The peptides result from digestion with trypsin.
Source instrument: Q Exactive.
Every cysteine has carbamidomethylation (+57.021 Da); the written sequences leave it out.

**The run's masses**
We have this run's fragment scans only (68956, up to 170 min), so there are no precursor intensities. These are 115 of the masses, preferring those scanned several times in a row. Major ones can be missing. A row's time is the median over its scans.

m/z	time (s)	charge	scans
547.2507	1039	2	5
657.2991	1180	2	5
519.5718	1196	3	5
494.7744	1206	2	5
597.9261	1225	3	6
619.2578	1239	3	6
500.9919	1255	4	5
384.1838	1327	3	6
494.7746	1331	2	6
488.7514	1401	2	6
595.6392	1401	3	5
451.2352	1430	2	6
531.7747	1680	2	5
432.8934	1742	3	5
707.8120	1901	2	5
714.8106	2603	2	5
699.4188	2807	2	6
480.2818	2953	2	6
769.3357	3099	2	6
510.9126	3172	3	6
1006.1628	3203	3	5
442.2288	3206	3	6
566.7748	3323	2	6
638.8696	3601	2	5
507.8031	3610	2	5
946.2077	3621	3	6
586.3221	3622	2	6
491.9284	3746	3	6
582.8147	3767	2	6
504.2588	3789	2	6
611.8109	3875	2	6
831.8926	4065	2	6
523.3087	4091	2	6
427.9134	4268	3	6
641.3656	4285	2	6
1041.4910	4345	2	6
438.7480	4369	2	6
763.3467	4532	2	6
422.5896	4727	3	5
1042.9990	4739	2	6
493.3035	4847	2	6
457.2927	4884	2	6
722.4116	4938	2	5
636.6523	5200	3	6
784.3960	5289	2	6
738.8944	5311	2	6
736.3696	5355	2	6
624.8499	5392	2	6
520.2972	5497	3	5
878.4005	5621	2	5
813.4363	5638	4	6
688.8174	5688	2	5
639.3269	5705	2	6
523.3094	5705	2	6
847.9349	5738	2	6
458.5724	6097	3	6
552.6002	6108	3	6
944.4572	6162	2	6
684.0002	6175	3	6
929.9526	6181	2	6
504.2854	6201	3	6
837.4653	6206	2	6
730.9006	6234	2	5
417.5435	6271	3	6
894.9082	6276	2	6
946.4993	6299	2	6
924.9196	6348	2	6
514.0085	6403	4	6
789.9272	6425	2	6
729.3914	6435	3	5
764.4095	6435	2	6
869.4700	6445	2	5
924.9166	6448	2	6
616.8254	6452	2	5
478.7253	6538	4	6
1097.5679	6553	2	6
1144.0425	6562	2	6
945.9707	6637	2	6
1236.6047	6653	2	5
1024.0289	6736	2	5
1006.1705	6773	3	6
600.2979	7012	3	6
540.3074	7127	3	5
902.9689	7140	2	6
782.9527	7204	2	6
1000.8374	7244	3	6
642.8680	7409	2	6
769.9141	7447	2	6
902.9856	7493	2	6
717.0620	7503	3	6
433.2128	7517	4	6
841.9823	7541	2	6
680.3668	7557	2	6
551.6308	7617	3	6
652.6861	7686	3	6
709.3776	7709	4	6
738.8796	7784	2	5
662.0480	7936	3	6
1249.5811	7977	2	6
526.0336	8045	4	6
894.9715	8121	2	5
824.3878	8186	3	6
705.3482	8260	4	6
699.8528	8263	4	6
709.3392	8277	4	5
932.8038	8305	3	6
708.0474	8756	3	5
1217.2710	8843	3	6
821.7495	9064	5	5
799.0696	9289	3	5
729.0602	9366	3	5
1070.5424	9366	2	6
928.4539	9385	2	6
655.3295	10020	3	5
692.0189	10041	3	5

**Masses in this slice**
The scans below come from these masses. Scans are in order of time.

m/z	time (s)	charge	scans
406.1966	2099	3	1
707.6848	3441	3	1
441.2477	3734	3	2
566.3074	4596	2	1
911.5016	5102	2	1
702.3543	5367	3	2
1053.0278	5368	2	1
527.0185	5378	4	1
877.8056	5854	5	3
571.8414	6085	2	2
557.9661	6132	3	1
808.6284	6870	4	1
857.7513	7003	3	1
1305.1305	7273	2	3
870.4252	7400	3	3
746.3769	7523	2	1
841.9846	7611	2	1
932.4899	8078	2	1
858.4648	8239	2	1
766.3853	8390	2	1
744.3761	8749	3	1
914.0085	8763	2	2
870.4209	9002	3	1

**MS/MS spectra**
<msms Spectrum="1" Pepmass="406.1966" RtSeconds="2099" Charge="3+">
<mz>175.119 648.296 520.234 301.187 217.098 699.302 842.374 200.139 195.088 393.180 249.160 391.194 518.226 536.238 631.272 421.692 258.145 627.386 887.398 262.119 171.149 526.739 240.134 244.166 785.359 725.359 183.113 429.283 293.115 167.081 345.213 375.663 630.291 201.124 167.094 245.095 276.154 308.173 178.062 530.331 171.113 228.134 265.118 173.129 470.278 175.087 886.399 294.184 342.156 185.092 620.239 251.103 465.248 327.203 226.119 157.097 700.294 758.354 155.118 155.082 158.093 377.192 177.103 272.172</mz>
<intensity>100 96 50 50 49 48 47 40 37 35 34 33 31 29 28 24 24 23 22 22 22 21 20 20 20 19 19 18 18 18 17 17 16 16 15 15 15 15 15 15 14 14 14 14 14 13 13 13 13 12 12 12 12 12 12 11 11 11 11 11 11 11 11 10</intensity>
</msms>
Candidate: FNLGHQETDR
Match confidence: almost certain
Peak assignments:
158.093: y1-NH3
175.119: y1
245.095: b2-NH3
262.119: b2
308.173: int. LGH
391.194: y3
393.180: y6++
421.692: y7++
520.234: y4
526.739: y9-NH3++
630.291: y5-H2O
631.272: y5-NH3
648.296: y5
785.359: y6
842.374: y7

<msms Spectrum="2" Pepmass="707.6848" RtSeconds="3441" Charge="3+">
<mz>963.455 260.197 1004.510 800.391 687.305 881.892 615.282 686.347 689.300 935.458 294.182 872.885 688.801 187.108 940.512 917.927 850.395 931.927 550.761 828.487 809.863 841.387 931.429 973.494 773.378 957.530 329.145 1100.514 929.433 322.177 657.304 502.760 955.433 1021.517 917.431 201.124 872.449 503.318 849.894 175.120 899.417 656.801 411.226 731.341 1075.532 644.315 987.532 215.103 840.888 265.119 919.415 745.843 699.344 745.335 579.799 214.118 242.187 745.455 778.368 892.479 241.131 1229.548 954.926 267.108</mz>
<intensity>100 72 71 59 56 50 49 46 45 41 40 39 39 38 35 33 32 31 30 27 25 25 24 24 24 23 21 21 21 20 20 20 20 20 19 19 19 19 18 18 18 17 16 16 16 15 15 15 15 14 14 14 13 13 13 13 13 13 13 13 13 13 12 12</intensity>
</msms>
Candidate: not identified

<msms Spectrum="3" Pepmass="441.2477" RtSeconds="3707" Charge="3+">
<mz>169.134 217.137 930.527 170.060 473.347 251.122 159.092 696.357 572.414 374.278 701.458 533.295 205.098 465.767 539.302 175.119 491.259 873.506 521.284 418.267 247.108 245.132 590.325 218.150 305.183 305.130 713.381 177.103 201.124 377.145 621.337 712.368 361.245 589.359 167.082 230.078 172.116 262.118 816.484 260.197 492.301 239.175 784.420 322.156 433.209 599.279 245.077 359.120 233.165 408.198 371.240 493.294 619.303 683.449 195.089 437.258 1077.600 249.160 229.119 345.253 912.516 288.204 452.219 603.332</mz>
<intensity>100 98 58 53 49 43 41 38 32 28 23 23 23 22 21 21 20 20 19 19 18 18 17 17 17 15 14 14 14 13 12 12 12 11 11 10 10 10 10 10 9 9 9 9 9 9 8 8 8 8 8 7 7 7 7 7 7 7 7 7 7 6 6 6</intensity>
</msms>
Candidate: IMFGGDEVLK(+14.02)AK
Match confidence: highly likely
Peak assignments:
201.124: y2-NH3
217.137: a2
218.150: y2
230.078: int. GGD
245.132: b2
262.118: int. FGG
359.120: int. GGDE
377.145: int. FGGD
437.258: y8++
465.767: y9++
473.347: y4
539.302: y10++
572.414: y5
683.449: y6-H2O
701.458: y6
816.484: y7
873.506: y8
912.516: y9-H2O
930.527: y9
1077.600: y10

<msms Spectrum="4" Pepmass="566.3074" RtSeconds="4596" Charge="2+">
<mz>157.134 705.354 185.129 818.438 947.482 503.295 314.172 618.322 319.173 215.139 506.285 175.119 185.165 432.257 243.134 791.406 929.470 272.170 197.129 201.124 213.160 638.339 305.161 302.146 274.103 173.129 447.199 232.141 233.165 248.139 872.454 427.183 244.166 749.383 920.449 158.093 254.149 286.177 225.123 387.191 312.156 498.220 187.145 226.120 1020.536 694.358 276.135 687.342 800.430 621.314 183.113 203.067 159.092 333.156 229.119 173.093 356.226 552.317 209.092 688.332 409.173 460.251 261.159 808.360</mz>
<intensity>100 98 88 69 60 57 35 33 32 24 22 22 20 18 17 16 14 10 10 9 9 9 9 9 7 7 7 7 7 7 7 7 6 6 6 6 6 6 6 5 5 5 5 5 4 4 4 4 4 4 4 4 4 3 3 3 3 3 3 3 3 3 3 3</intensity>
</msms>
Candidate: EAIISSSPATR
Match confidence: more likely than not
Peak assignments:
158.093: y1-NH3
173.093: a2
175.119: y1
286.177: a3
314.172: b3
618.322: y6
687.342: y7-H2O
688.332: y7-NH3
705.354: y7
800.430: y8-H2O
818.438: y8

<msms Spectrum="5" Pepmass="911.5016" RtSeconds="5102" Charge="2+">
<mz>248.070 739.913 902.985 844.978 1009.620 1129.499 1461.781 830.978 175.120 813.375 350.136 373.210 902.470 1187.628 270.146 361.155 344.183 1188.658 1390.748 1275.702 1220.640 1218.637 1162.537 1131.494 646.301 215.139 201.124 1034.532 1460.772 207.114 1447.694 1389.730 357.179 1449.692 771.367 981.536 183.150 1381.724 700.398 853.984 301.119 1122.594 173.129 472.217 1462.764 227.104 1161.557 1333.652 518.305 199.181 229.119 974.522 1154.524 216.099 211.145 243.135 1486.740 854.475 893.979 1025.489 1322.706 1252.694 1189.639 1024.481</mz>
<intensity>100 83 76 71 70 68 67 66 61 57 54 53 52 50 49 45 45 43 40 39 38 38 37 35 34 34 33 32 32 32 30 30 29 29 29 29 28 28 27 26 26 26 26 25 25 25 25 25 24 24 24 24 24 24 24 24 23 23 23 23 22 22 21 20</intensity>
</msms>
Candidate: GINRENEPVLSLRPID
Match confidence: highly likely
Peak assignments:
229.119: y2-H2O
344.183: y3
700.398: y6
739.913: b13++
813.375: b7
844.978: b15++
902.985: precursor-NH3++
1009.620: y9
1122.594: b10
1252.694: y11
1322.706: b12
1381.724: y12
1460.772: b13-H2O
1461.781: b13-NH3

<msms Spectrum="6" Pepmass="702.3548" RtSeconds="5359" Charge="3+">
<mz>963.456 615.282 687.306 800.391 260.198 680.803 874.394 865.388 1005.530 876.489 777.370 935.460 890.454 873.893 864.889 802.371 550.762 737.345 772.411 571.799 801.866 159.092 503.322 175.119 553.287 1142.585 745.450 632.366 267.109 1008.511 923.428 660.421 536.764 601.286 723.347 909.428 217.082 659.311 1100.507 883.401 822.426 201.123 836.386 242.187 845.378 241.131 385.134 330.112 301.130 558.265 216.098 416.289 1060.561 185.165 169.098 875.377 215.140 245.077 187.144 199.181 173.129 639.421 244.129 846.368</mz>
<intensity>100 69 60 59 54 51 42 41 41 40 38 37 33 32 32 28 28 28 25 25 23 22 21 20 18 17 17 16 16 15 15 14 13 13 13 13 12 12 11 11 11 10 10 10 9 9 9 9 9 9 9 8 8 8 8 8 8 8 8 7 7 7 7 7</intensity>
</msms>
Candidate: no confident match

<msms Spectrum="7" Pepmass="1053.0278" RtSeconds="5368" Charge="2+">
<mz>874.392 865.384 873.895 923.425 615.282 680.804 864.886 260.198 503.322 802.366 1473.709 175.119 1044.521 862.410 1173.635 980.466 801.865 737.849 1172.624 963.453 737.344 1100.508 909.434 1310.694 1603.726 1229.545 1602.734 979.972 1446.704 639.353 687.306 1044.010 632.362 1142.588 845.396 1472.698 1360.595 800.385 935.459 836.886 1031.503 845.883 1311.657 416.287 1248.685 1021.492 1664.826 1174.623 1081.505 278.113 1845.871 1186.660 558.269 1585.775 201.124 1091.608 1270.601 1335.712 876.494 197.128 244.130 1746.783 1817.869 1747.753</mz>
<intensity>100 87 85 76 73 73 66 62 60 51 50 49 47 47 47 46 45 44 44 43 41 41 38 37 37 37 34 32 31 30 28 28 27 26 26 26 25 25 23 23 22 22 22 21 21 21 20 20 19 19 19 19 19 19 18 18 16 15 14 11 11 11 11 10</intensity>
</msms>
Candidate: no confident match

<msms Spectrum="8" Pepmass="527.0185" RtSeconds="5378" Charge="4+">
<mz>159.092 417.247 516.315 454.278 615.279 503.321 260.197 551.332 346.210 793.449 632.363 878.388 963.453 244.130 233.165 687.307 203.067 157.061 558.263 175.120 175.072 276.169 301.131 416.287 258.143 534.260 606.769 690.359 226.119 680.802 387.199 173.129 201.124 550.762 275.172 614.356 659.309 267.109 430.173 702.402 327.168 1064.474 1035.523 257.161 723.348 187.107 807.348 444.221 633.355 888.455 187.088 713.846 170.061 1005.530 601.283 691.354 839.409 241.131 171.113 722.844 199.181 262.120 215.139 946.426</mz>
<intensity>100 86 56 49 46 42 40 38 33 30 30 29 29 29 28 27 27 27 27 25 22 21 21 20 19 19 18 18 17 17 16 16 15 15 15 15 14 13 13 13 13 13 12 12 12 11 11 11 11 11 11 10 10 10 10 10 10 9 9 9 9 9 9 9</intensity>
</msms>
Candidate: none found

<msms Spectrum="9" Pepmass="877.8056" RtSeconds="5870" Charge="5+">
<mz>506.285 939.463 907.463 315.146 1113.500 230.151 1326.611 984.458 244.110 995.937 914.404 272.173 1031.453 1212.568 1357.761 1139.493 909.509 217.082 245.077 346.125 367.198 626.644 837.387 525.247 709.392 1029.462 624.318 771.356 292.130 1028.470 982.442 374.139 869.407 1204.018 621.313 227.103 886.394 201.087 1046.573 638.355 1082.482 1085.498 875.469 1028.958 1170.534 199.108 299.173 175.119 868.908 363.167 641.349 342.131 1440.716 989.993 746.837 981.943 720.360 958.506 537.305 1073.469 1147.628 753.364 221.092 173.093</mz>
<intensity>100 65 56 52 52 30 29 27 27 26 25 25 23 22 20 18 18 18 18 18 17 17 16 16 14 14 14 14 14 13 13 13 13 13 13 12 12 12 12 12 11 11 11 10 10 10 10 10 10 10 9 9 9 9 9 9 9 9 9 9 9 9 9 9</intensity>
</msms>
Candidate: unidentified

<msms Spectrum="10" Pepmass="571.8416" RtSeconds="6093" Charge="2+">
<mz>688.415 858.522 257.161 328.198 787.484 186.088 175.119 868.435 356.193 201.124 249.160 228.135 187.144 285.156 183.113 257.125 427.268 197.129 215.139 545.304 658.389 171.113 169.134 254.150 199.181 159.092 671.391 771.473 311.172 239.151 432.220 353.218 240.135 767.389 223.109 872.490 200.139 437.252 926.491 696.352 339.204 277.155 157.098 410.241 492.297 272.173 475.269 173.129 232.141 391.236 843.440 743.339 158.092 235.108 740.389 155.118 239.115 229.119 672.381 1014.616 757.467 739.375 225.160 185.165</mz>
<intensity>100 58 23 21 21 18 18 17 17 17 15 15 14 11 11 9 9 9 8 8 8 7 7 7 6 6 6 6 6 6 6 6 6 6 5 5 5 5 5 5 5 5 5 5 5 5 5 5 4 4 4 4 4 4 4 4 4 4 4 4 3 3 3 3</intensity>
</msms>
Candidate: GAGVAVPVFGLR
Match confidence: almost certain
Peak assignments:
157.098: int. GV
158.092: a3
169.134: int. VP-CO
171.113: int. VA
175.119: y1
186.088: b3
197.129: int. VP
228.135: int. AGV
257.161: a4
285.156: b4
328.198: y3-NH3
356.193: b5
437.252: b6-H2O
475.269: y4-NH3
492.297: y4
671.391: y6-NH3
688.415: y6
787.484: y7
858.522: y8
1014.616: y10

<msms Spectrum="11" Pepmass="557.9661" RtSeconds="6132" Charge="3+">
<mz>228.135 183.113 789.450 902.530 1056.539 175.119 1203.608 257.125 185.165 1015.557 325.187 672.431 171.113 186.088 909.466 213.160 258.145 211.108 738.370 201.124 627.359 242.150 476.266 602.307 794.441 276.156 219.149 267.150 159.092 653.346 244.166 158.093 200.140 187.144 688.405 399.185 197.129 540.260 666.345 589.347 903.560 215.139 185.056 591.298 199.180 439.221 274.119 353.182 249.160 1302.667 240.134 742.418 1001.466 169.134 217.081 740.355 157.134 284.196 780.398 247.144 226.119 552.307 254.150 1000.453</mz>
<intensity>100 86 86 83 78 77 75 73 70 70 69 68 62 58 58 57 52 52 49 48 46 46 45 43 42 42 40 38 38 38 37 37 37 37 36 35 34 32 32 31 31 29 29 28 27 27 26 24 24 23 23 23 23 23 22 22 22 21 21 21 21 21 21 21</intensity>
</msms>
Candidate: LNAAVFFDKNLYEK
Match confidence: almost certain
Peak assignments:
200.140: a2
211.108: b2-NH3
228.135: b2
242.150: int. AAV
257.125: int. NAA
258.145: y2-H2O
276.156: y2
353.182: b4-NH3
439.221: y3
552.307: y4
602.307: y9++
666.345: y5
794.441: y6
909.466: y7
1056.539: y8
1203.608: y9
1302.667: y10

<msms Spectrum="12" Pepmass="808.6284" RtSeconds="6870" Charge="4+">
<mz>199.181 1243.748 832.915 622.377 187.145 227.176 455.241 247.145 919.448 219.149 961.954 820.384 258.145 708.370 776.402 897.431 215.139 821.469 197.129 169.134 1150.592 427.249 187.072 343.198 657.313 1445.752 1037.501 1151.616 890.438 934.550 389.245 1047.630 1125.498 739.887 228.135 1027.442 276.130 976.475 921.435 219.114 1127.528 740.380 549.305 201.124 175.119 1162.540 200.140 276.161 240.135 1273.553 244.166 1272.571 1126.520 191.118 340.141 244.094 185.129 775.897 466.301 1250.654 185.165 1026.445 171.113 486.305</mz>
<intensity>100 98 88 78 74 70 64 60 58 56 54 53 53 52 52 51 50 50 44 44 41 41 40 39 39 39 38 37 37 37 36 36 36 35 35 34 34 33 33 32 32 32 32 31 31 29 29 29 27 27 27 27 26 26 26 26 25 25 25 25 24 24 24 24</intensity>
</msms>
Candidate: SFVHWYVGEGM(+15.99)EEGEFSEAREDLAALEK
Match confidence: highly likely
Peak assignments:
244.094: int. GEG
258.145: y2-H2O
276.161: y2
389.245: y3
549.305: y10-H2O++
657.313: b5
739.887: y13++
820.384: b6
832.915: y15++
897.431: y16++
919.448: b7
961.954: y17++
976.475: b8
1026.445: y18-H2O++
1162.540: b10

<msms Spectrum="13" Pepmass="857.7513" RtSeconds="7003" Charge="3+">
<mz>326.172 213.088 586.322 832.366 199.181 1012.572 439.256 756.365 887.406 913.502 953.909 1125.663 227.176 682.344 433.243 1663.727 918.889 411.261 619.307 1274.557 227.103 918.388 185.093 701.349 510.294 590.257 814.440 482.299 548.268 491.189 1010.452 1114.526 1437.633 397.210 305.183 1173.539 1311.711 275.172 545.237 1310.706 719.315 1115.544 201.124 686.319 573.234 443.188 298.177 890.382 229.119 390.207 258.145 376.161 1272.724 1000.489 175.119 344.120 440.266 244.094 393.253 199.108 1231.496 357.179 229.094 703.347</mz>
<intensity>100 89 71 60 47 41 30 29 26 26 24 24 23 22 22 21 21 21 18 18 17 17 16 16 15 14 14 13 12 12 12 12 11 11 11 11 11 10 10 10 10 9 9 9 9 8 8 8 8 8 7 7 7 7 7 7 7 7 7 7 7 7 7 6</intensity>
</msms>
Candidate: IIPDLLAGDPEYCNIMHADGAGTK
Match confidence: almost certain
Peak assignments:
199.181: a2
227.176: b2
244.094: int. AGD
305.183: y3
326.172: int. IPD
357.179: int. LAGD
411.261: a4
433.243: y5
439.256: b4
510.294: int. PDLLA
548.268: y6
619.307: y7
719.315: y13++
756.365: y8
832.366: y15++
887.406: y9
918.388: y17++
918.889: y17++ isotope
953.909: y18++
1000.489: y10
1010.452: y19++
1114.526: y11
1274.557: y12
1437.633: y13
1663.727: y15

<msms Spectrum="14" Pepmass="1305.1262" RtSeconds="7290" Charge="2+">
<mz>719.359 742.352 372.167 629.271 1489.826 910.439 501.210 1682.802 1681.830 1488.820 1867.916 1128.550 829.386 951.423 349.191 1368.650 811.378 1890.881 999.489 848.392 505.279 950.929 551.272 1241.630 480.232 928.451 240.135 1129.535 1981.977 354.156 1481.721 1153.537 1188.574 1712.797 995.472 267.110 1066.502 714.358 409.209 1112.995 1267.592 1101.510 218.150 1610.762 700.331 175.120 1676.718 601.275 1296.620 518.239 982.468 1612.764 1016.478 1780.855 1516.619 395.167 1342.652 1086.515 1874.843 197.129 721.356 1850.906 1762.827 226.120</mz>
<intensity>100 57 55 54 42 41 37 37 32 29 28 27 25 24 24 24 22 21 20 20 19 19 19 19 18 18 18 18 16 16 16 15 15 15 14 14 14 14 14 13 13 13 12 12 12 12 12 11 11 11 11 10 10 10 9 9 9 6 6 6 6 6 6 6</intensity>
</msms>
Candidate: AYHEQLSVAEITTACFEPANQMV
Match confidence: highly likely
Peak assignments:
354.156: b3-H2O
372.167: b3
395.167: int. HEQ
501.210: b4
601.275: a5
629.271: b5
714.358: a6
742.352: b6
811.378: b7-H2O
829.386: b7
910.439: b8-H2O
928.451: b8
982.468: b9-NH3
999.489: b9
1128.550: b10
1241.630: b11
1342.652: b12
1762.827: y16-H2O
1780.855: y16

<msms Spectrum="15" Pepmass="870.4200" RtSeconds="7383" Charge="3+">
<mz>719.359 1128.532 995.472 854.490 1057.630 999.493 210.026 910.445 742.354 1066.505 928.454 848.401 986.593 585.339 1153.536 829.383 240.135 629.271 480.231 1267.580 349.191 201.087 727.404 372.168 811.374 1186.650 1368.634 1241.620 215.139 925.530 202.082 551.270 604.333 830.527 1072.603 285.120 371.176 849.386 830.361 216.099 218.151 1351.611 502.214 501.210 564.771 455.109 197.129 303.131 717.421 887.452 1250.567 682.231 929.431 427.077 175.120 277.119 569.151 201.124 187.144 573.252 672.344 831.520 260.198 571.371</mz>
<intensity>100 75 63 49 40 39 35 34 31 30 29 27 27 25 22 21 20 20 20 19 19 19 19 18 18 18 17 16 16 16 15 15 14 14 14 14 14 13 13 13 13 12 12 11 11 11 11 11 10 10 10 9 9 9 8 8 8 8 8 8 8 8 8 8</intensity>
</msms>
Same neutral mass as scan 14, at another charge, but 2 min later. Recurring here: scan 14's b4, b5, b6, b7, b8, b9, b10 and b11.
Candidate: AYHEQLSVAEITTACFEPANQMV
Match confidence: highly likely
Peak assignments:
372.168: b3
501.210: b4
564.771: b10++
629.271: b5
742.354: b6
811.374: b7-H2O
829.383: b7
910.445: b8-H2O
928.454: b8
999.493: b9
1128.532: b10
1241.620: b11

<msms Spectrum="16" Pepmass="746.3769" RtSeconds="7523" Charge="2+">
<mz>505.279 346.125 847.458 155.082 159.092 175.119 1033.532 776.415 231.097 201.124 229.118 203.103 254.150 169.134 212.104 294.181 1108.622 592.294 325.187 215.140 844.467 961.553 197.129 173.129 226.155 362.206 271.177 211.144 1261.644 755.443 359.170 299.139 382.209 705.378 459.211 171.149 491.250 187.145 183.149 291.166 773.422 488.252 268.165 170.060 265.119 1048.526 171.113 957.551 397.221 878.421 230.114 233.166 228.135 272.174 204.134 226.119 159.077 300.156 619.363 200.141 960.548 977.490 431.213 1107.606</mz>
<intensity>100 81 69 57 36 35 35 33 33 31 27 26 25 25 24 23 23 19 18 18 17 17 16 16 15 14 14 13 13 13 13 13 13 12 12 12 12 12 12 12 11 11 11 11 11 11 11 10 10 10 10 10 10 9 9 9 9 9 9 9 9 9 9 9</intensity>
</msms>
Candidate: no reliable match

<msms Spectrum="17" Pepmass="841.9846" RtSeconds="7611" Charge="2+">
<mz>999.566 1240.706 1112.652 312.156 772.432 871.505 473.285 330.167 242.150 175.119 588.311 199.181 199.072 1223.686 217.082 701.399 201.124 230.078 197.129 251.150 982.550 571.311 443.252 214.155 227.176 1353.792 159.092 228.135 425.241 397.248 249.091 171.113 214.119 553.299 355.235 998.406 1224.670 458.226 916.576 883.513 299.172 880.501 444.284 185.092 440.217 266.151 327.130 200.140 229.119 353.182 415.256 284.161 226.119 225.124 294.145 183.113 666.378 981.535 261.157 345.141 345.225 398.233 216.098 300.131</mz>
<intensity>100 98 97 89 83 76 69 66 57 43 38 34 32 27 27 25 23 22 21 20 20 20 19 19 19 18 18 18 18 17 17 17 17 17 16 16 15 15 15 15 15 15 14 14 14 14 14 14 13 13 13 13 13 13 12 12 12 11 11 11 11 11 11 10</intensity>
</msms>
Candidate: not identified

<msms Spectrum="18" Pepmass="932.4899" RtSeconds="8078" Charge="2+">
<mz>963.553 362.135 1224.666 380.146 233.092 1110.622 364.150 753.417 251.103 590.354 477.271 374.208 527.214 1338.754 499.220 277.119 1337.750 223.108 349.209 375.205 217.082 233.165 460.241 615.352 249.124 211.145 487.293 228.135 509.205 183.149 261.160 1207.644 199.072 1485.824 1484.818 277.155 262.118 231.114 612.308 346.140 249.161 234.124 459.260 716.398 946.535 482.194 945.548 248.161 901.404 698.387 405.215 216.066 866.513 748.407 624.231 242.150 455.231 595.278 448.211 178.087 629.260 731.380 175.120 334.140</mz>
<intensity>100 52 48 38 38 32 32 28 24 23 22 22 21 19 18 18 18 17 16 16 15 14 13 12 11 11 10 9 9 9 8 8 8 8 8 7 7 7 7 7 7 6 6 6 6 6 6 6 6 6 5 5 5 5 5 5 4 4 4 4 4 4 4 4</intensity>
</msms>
Candidate: YSEFINFPIYLQTTK
Match confidence: almost certain
Peak assignments:
183.149: int. PI-CO
199.072: int. SE-H2O
211.145: int. PI
217.082: int. SE
223.108: a2
228.135: int. IN
233.092: b2-H2O
233.165: int. FI-CO
234.124: int. NF-CO
242.150: int. LQ
248.161: y2
249.124: int. EF-CO
249.161: int. IY-CO
251.103: b2
261.160: int. FI
262.118: int. NF
277.119: int. EF
277.155: int. IY
346.140: int. SEF-H2O
349.209: y3
362.135: b3-H2O
364.150: int. SEF
374.208: int. PIY
375.205: int. FIN
380.146: b3
405.215: int. YLQ
459.260: y4-H2O
460.241: y4-NH3
477.271: y4
487.293: int. PIYL
499.220: a4
509.205: b4-H2O
527.214: b4
590.354: y5
615.352: int. PIYLQ
716.398: int. PIYLQT
753.417: y6
901.404: b7
945.548: y8-H2O
946.535: y8-NH3
963.553: y8
1110.622: y9
1207.644: y10-NH3
1224.666: y10
1337.750: y11
1338.754: y11 isotope
1484.818: y12
1485.824: y12 isotope

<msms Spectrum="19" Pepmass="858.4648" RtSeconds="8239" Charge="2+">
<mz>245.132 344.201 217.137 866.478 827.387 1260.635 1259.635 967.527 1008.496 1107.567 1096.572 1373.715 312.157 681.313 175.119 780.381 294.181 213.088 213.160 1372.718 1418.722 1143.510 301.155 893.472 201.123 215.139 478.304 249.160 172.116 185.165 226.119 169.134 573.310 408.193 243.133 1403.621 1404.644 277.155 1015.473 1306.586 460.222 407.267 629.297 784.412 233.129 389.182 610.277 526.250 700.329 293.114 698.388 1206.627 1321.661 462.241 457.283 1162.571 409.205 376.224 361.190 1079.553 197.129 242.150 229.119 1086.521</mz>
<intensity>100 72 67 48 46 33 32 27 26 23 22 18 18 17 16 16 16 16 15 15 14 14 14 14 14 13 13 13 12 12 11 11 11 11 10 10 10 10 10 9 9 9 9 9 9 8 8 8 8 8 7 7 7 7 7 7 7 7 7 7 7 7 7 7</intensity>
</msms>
Candidate: MLVLYETPAGYALFK
Match confidence: almost certain
Peak assignments:
185.165: int. LV-CO
213.160: int. LV
217.137: a2
226.119: int. PAG
245.132: b2
277.155: y2-NH3
293.114: int. YE
294.181: y2
344.201: b3
376.224: int. VLY
389.182: int. PAGY
407.267: y3
457.283: b4
460.222: int. PAGYA
478.304: y4
698.388: y6
866.478: y8
967.527: y9
1079.553: y10-NH3
1096.572: y10
1259.635: y11
1260.635: y11 isotope
1372.718: y12
1373.715: y12 isotope

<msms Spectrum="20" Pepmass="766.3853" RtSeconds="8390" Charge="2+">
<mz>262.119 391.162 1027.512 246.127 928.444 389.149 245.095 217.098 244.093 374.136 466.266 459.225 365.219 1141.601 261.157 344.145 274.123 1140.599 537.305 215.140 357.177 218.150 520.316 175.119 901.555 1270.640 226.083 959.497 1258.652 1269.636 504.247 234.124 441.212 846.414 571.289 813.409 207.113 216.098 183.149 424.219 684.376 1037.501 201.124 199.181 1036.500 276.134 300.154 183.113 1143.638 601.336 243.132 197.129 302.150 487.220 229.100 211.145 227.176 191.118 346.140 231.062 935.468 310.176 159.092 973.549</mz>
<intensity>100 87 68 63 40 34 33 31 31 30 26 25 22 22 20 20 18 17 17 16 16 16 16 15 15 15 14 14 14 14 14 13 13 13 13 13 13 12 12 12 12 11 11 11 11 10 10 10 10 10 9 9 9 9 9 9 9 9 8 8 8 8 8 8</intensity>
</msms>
Candidate: CLDALLFQFYNK
Match confidence: almost certain
Peak assignments:
246.127: a2
261.157: y2
274.123: b2
389.149: b3
424.219: y3
571.289: y4
846.414: y6
959.497: y7
1143.638: y9
1258.652: y10

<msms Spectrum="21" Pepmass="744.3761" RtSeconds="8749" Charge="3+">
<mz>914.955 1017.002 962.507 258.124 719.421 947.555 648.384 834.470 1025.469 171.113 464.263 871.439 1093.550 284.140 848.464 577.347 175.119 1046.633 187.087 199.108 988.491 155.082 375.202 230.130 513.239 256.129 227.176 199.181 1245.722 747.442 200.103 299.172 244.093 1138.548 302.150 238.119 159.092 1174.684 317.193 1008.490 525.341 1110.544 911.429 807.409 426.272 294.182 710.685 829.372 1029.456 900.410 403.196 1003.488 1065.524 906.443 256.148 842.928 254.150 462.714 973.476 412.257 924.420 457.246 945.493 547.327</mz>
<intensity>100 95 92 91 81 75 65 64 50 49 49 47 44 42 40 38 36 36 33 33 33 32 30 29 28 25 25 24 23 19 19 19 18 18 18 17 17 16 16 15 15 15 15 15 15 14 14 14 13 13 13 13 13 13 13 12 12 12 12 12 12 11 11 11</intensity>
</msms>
Candidate: none found

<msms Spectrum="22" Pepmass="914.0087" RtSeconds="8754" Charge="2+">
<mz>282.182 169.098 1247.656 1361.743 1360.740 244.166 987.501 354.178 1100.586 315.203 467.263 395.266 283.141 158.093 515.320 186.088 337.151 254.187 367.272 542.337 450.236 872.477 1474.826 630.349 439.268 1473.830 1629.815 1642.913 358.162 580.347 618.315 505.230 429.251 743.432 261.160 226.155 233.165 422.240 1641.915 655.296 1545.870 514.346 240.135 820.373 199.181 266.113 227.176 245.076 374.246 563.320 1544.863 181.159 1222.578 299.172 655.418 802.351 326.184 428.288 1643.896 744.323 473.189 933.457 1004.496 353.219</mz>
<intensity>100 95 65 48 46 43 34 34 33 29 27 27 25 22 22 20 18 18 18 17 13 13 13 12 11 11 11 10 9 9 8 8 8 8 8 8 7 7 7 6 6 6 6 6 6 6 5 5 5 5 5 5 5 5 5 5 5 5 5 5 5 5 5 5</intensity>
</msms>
Candidate: not identified

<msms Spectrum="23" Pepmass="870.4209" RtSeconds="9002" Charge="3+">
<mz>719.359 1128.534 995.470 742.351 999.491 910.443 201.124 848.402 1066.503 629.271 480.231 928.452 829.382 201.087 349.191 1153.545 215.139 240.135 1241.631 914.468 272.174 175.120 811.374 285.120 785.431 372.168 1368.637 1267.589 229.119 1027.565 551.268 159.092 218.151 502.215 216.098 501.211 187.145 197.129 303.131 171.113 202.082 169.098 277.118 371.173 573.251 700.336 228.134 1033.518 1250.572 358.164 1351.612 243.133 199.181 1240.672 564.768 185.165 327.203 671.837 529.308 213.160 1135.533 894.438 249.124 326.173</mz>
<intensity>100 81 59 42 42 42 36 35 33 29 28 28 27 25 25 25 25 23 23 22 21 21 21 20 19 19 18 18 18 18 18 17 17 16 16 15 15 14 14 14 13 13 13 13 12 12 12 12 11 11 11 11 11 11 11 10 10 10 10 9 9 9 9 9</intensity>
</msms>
Same precursor as scan 15, but 27 min later. Recurring here: that scan's b5, b6, b7, b8, b9, b10, b10++ and b11.
Candidate: AYHEQLSVAEITTACFEPANQMV
Match confidence: highly likely
Peak assignments:
249.124: y2
372.168: b3
501.211: b4
564.768: b10++
629.271: b5
671.837: b12++
742.351: b6
811.374: b7-H2O
829.382: b7
910.443: b8-H2O
928.452: b8
999.491: b9
1128.534: b10
1241.631: b11

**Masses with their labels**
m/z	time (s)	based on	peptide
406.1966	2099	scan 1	FNLGHQETDR
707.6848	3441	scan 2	unknown
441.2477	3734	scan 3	IMFGGDEVLK(+14.02)AK
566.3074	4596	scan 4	EAIISSSPATR (uncertain)
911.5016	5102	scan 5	GINRENEPVLSLRPID
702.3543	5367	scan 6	unknown
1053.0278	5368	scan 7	unknown
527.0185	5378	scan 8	unknown
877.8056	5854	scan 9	unknown
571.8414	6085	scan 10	GAGVAVPVFGLR
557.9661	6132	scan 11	LNAAVFFDKNLYEK
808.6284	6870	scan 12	SFVHWYVGEGM(+15.99)EEGEFSEAREDLAALEK
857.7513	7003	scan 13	IIPDLLAGDPEYCNIMHADGAGTK
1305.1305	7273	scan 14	AYHEQLSVAEITTACFEPANQMV
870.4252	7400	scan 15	AYHEQLSVAEITTACFEPANQMV
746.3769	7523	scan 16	unknown
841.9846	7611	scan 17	unknown
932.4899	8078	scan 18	YSEFINFPIYLQTTK
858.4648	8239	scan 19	MLVLYETPAGYALFK
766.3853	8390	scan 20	CLDALLFQFYNK
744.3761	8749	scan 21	unknown
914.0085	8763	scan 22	unknown
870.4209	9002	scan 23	AYHEQLSVAEITTACFEPANQMV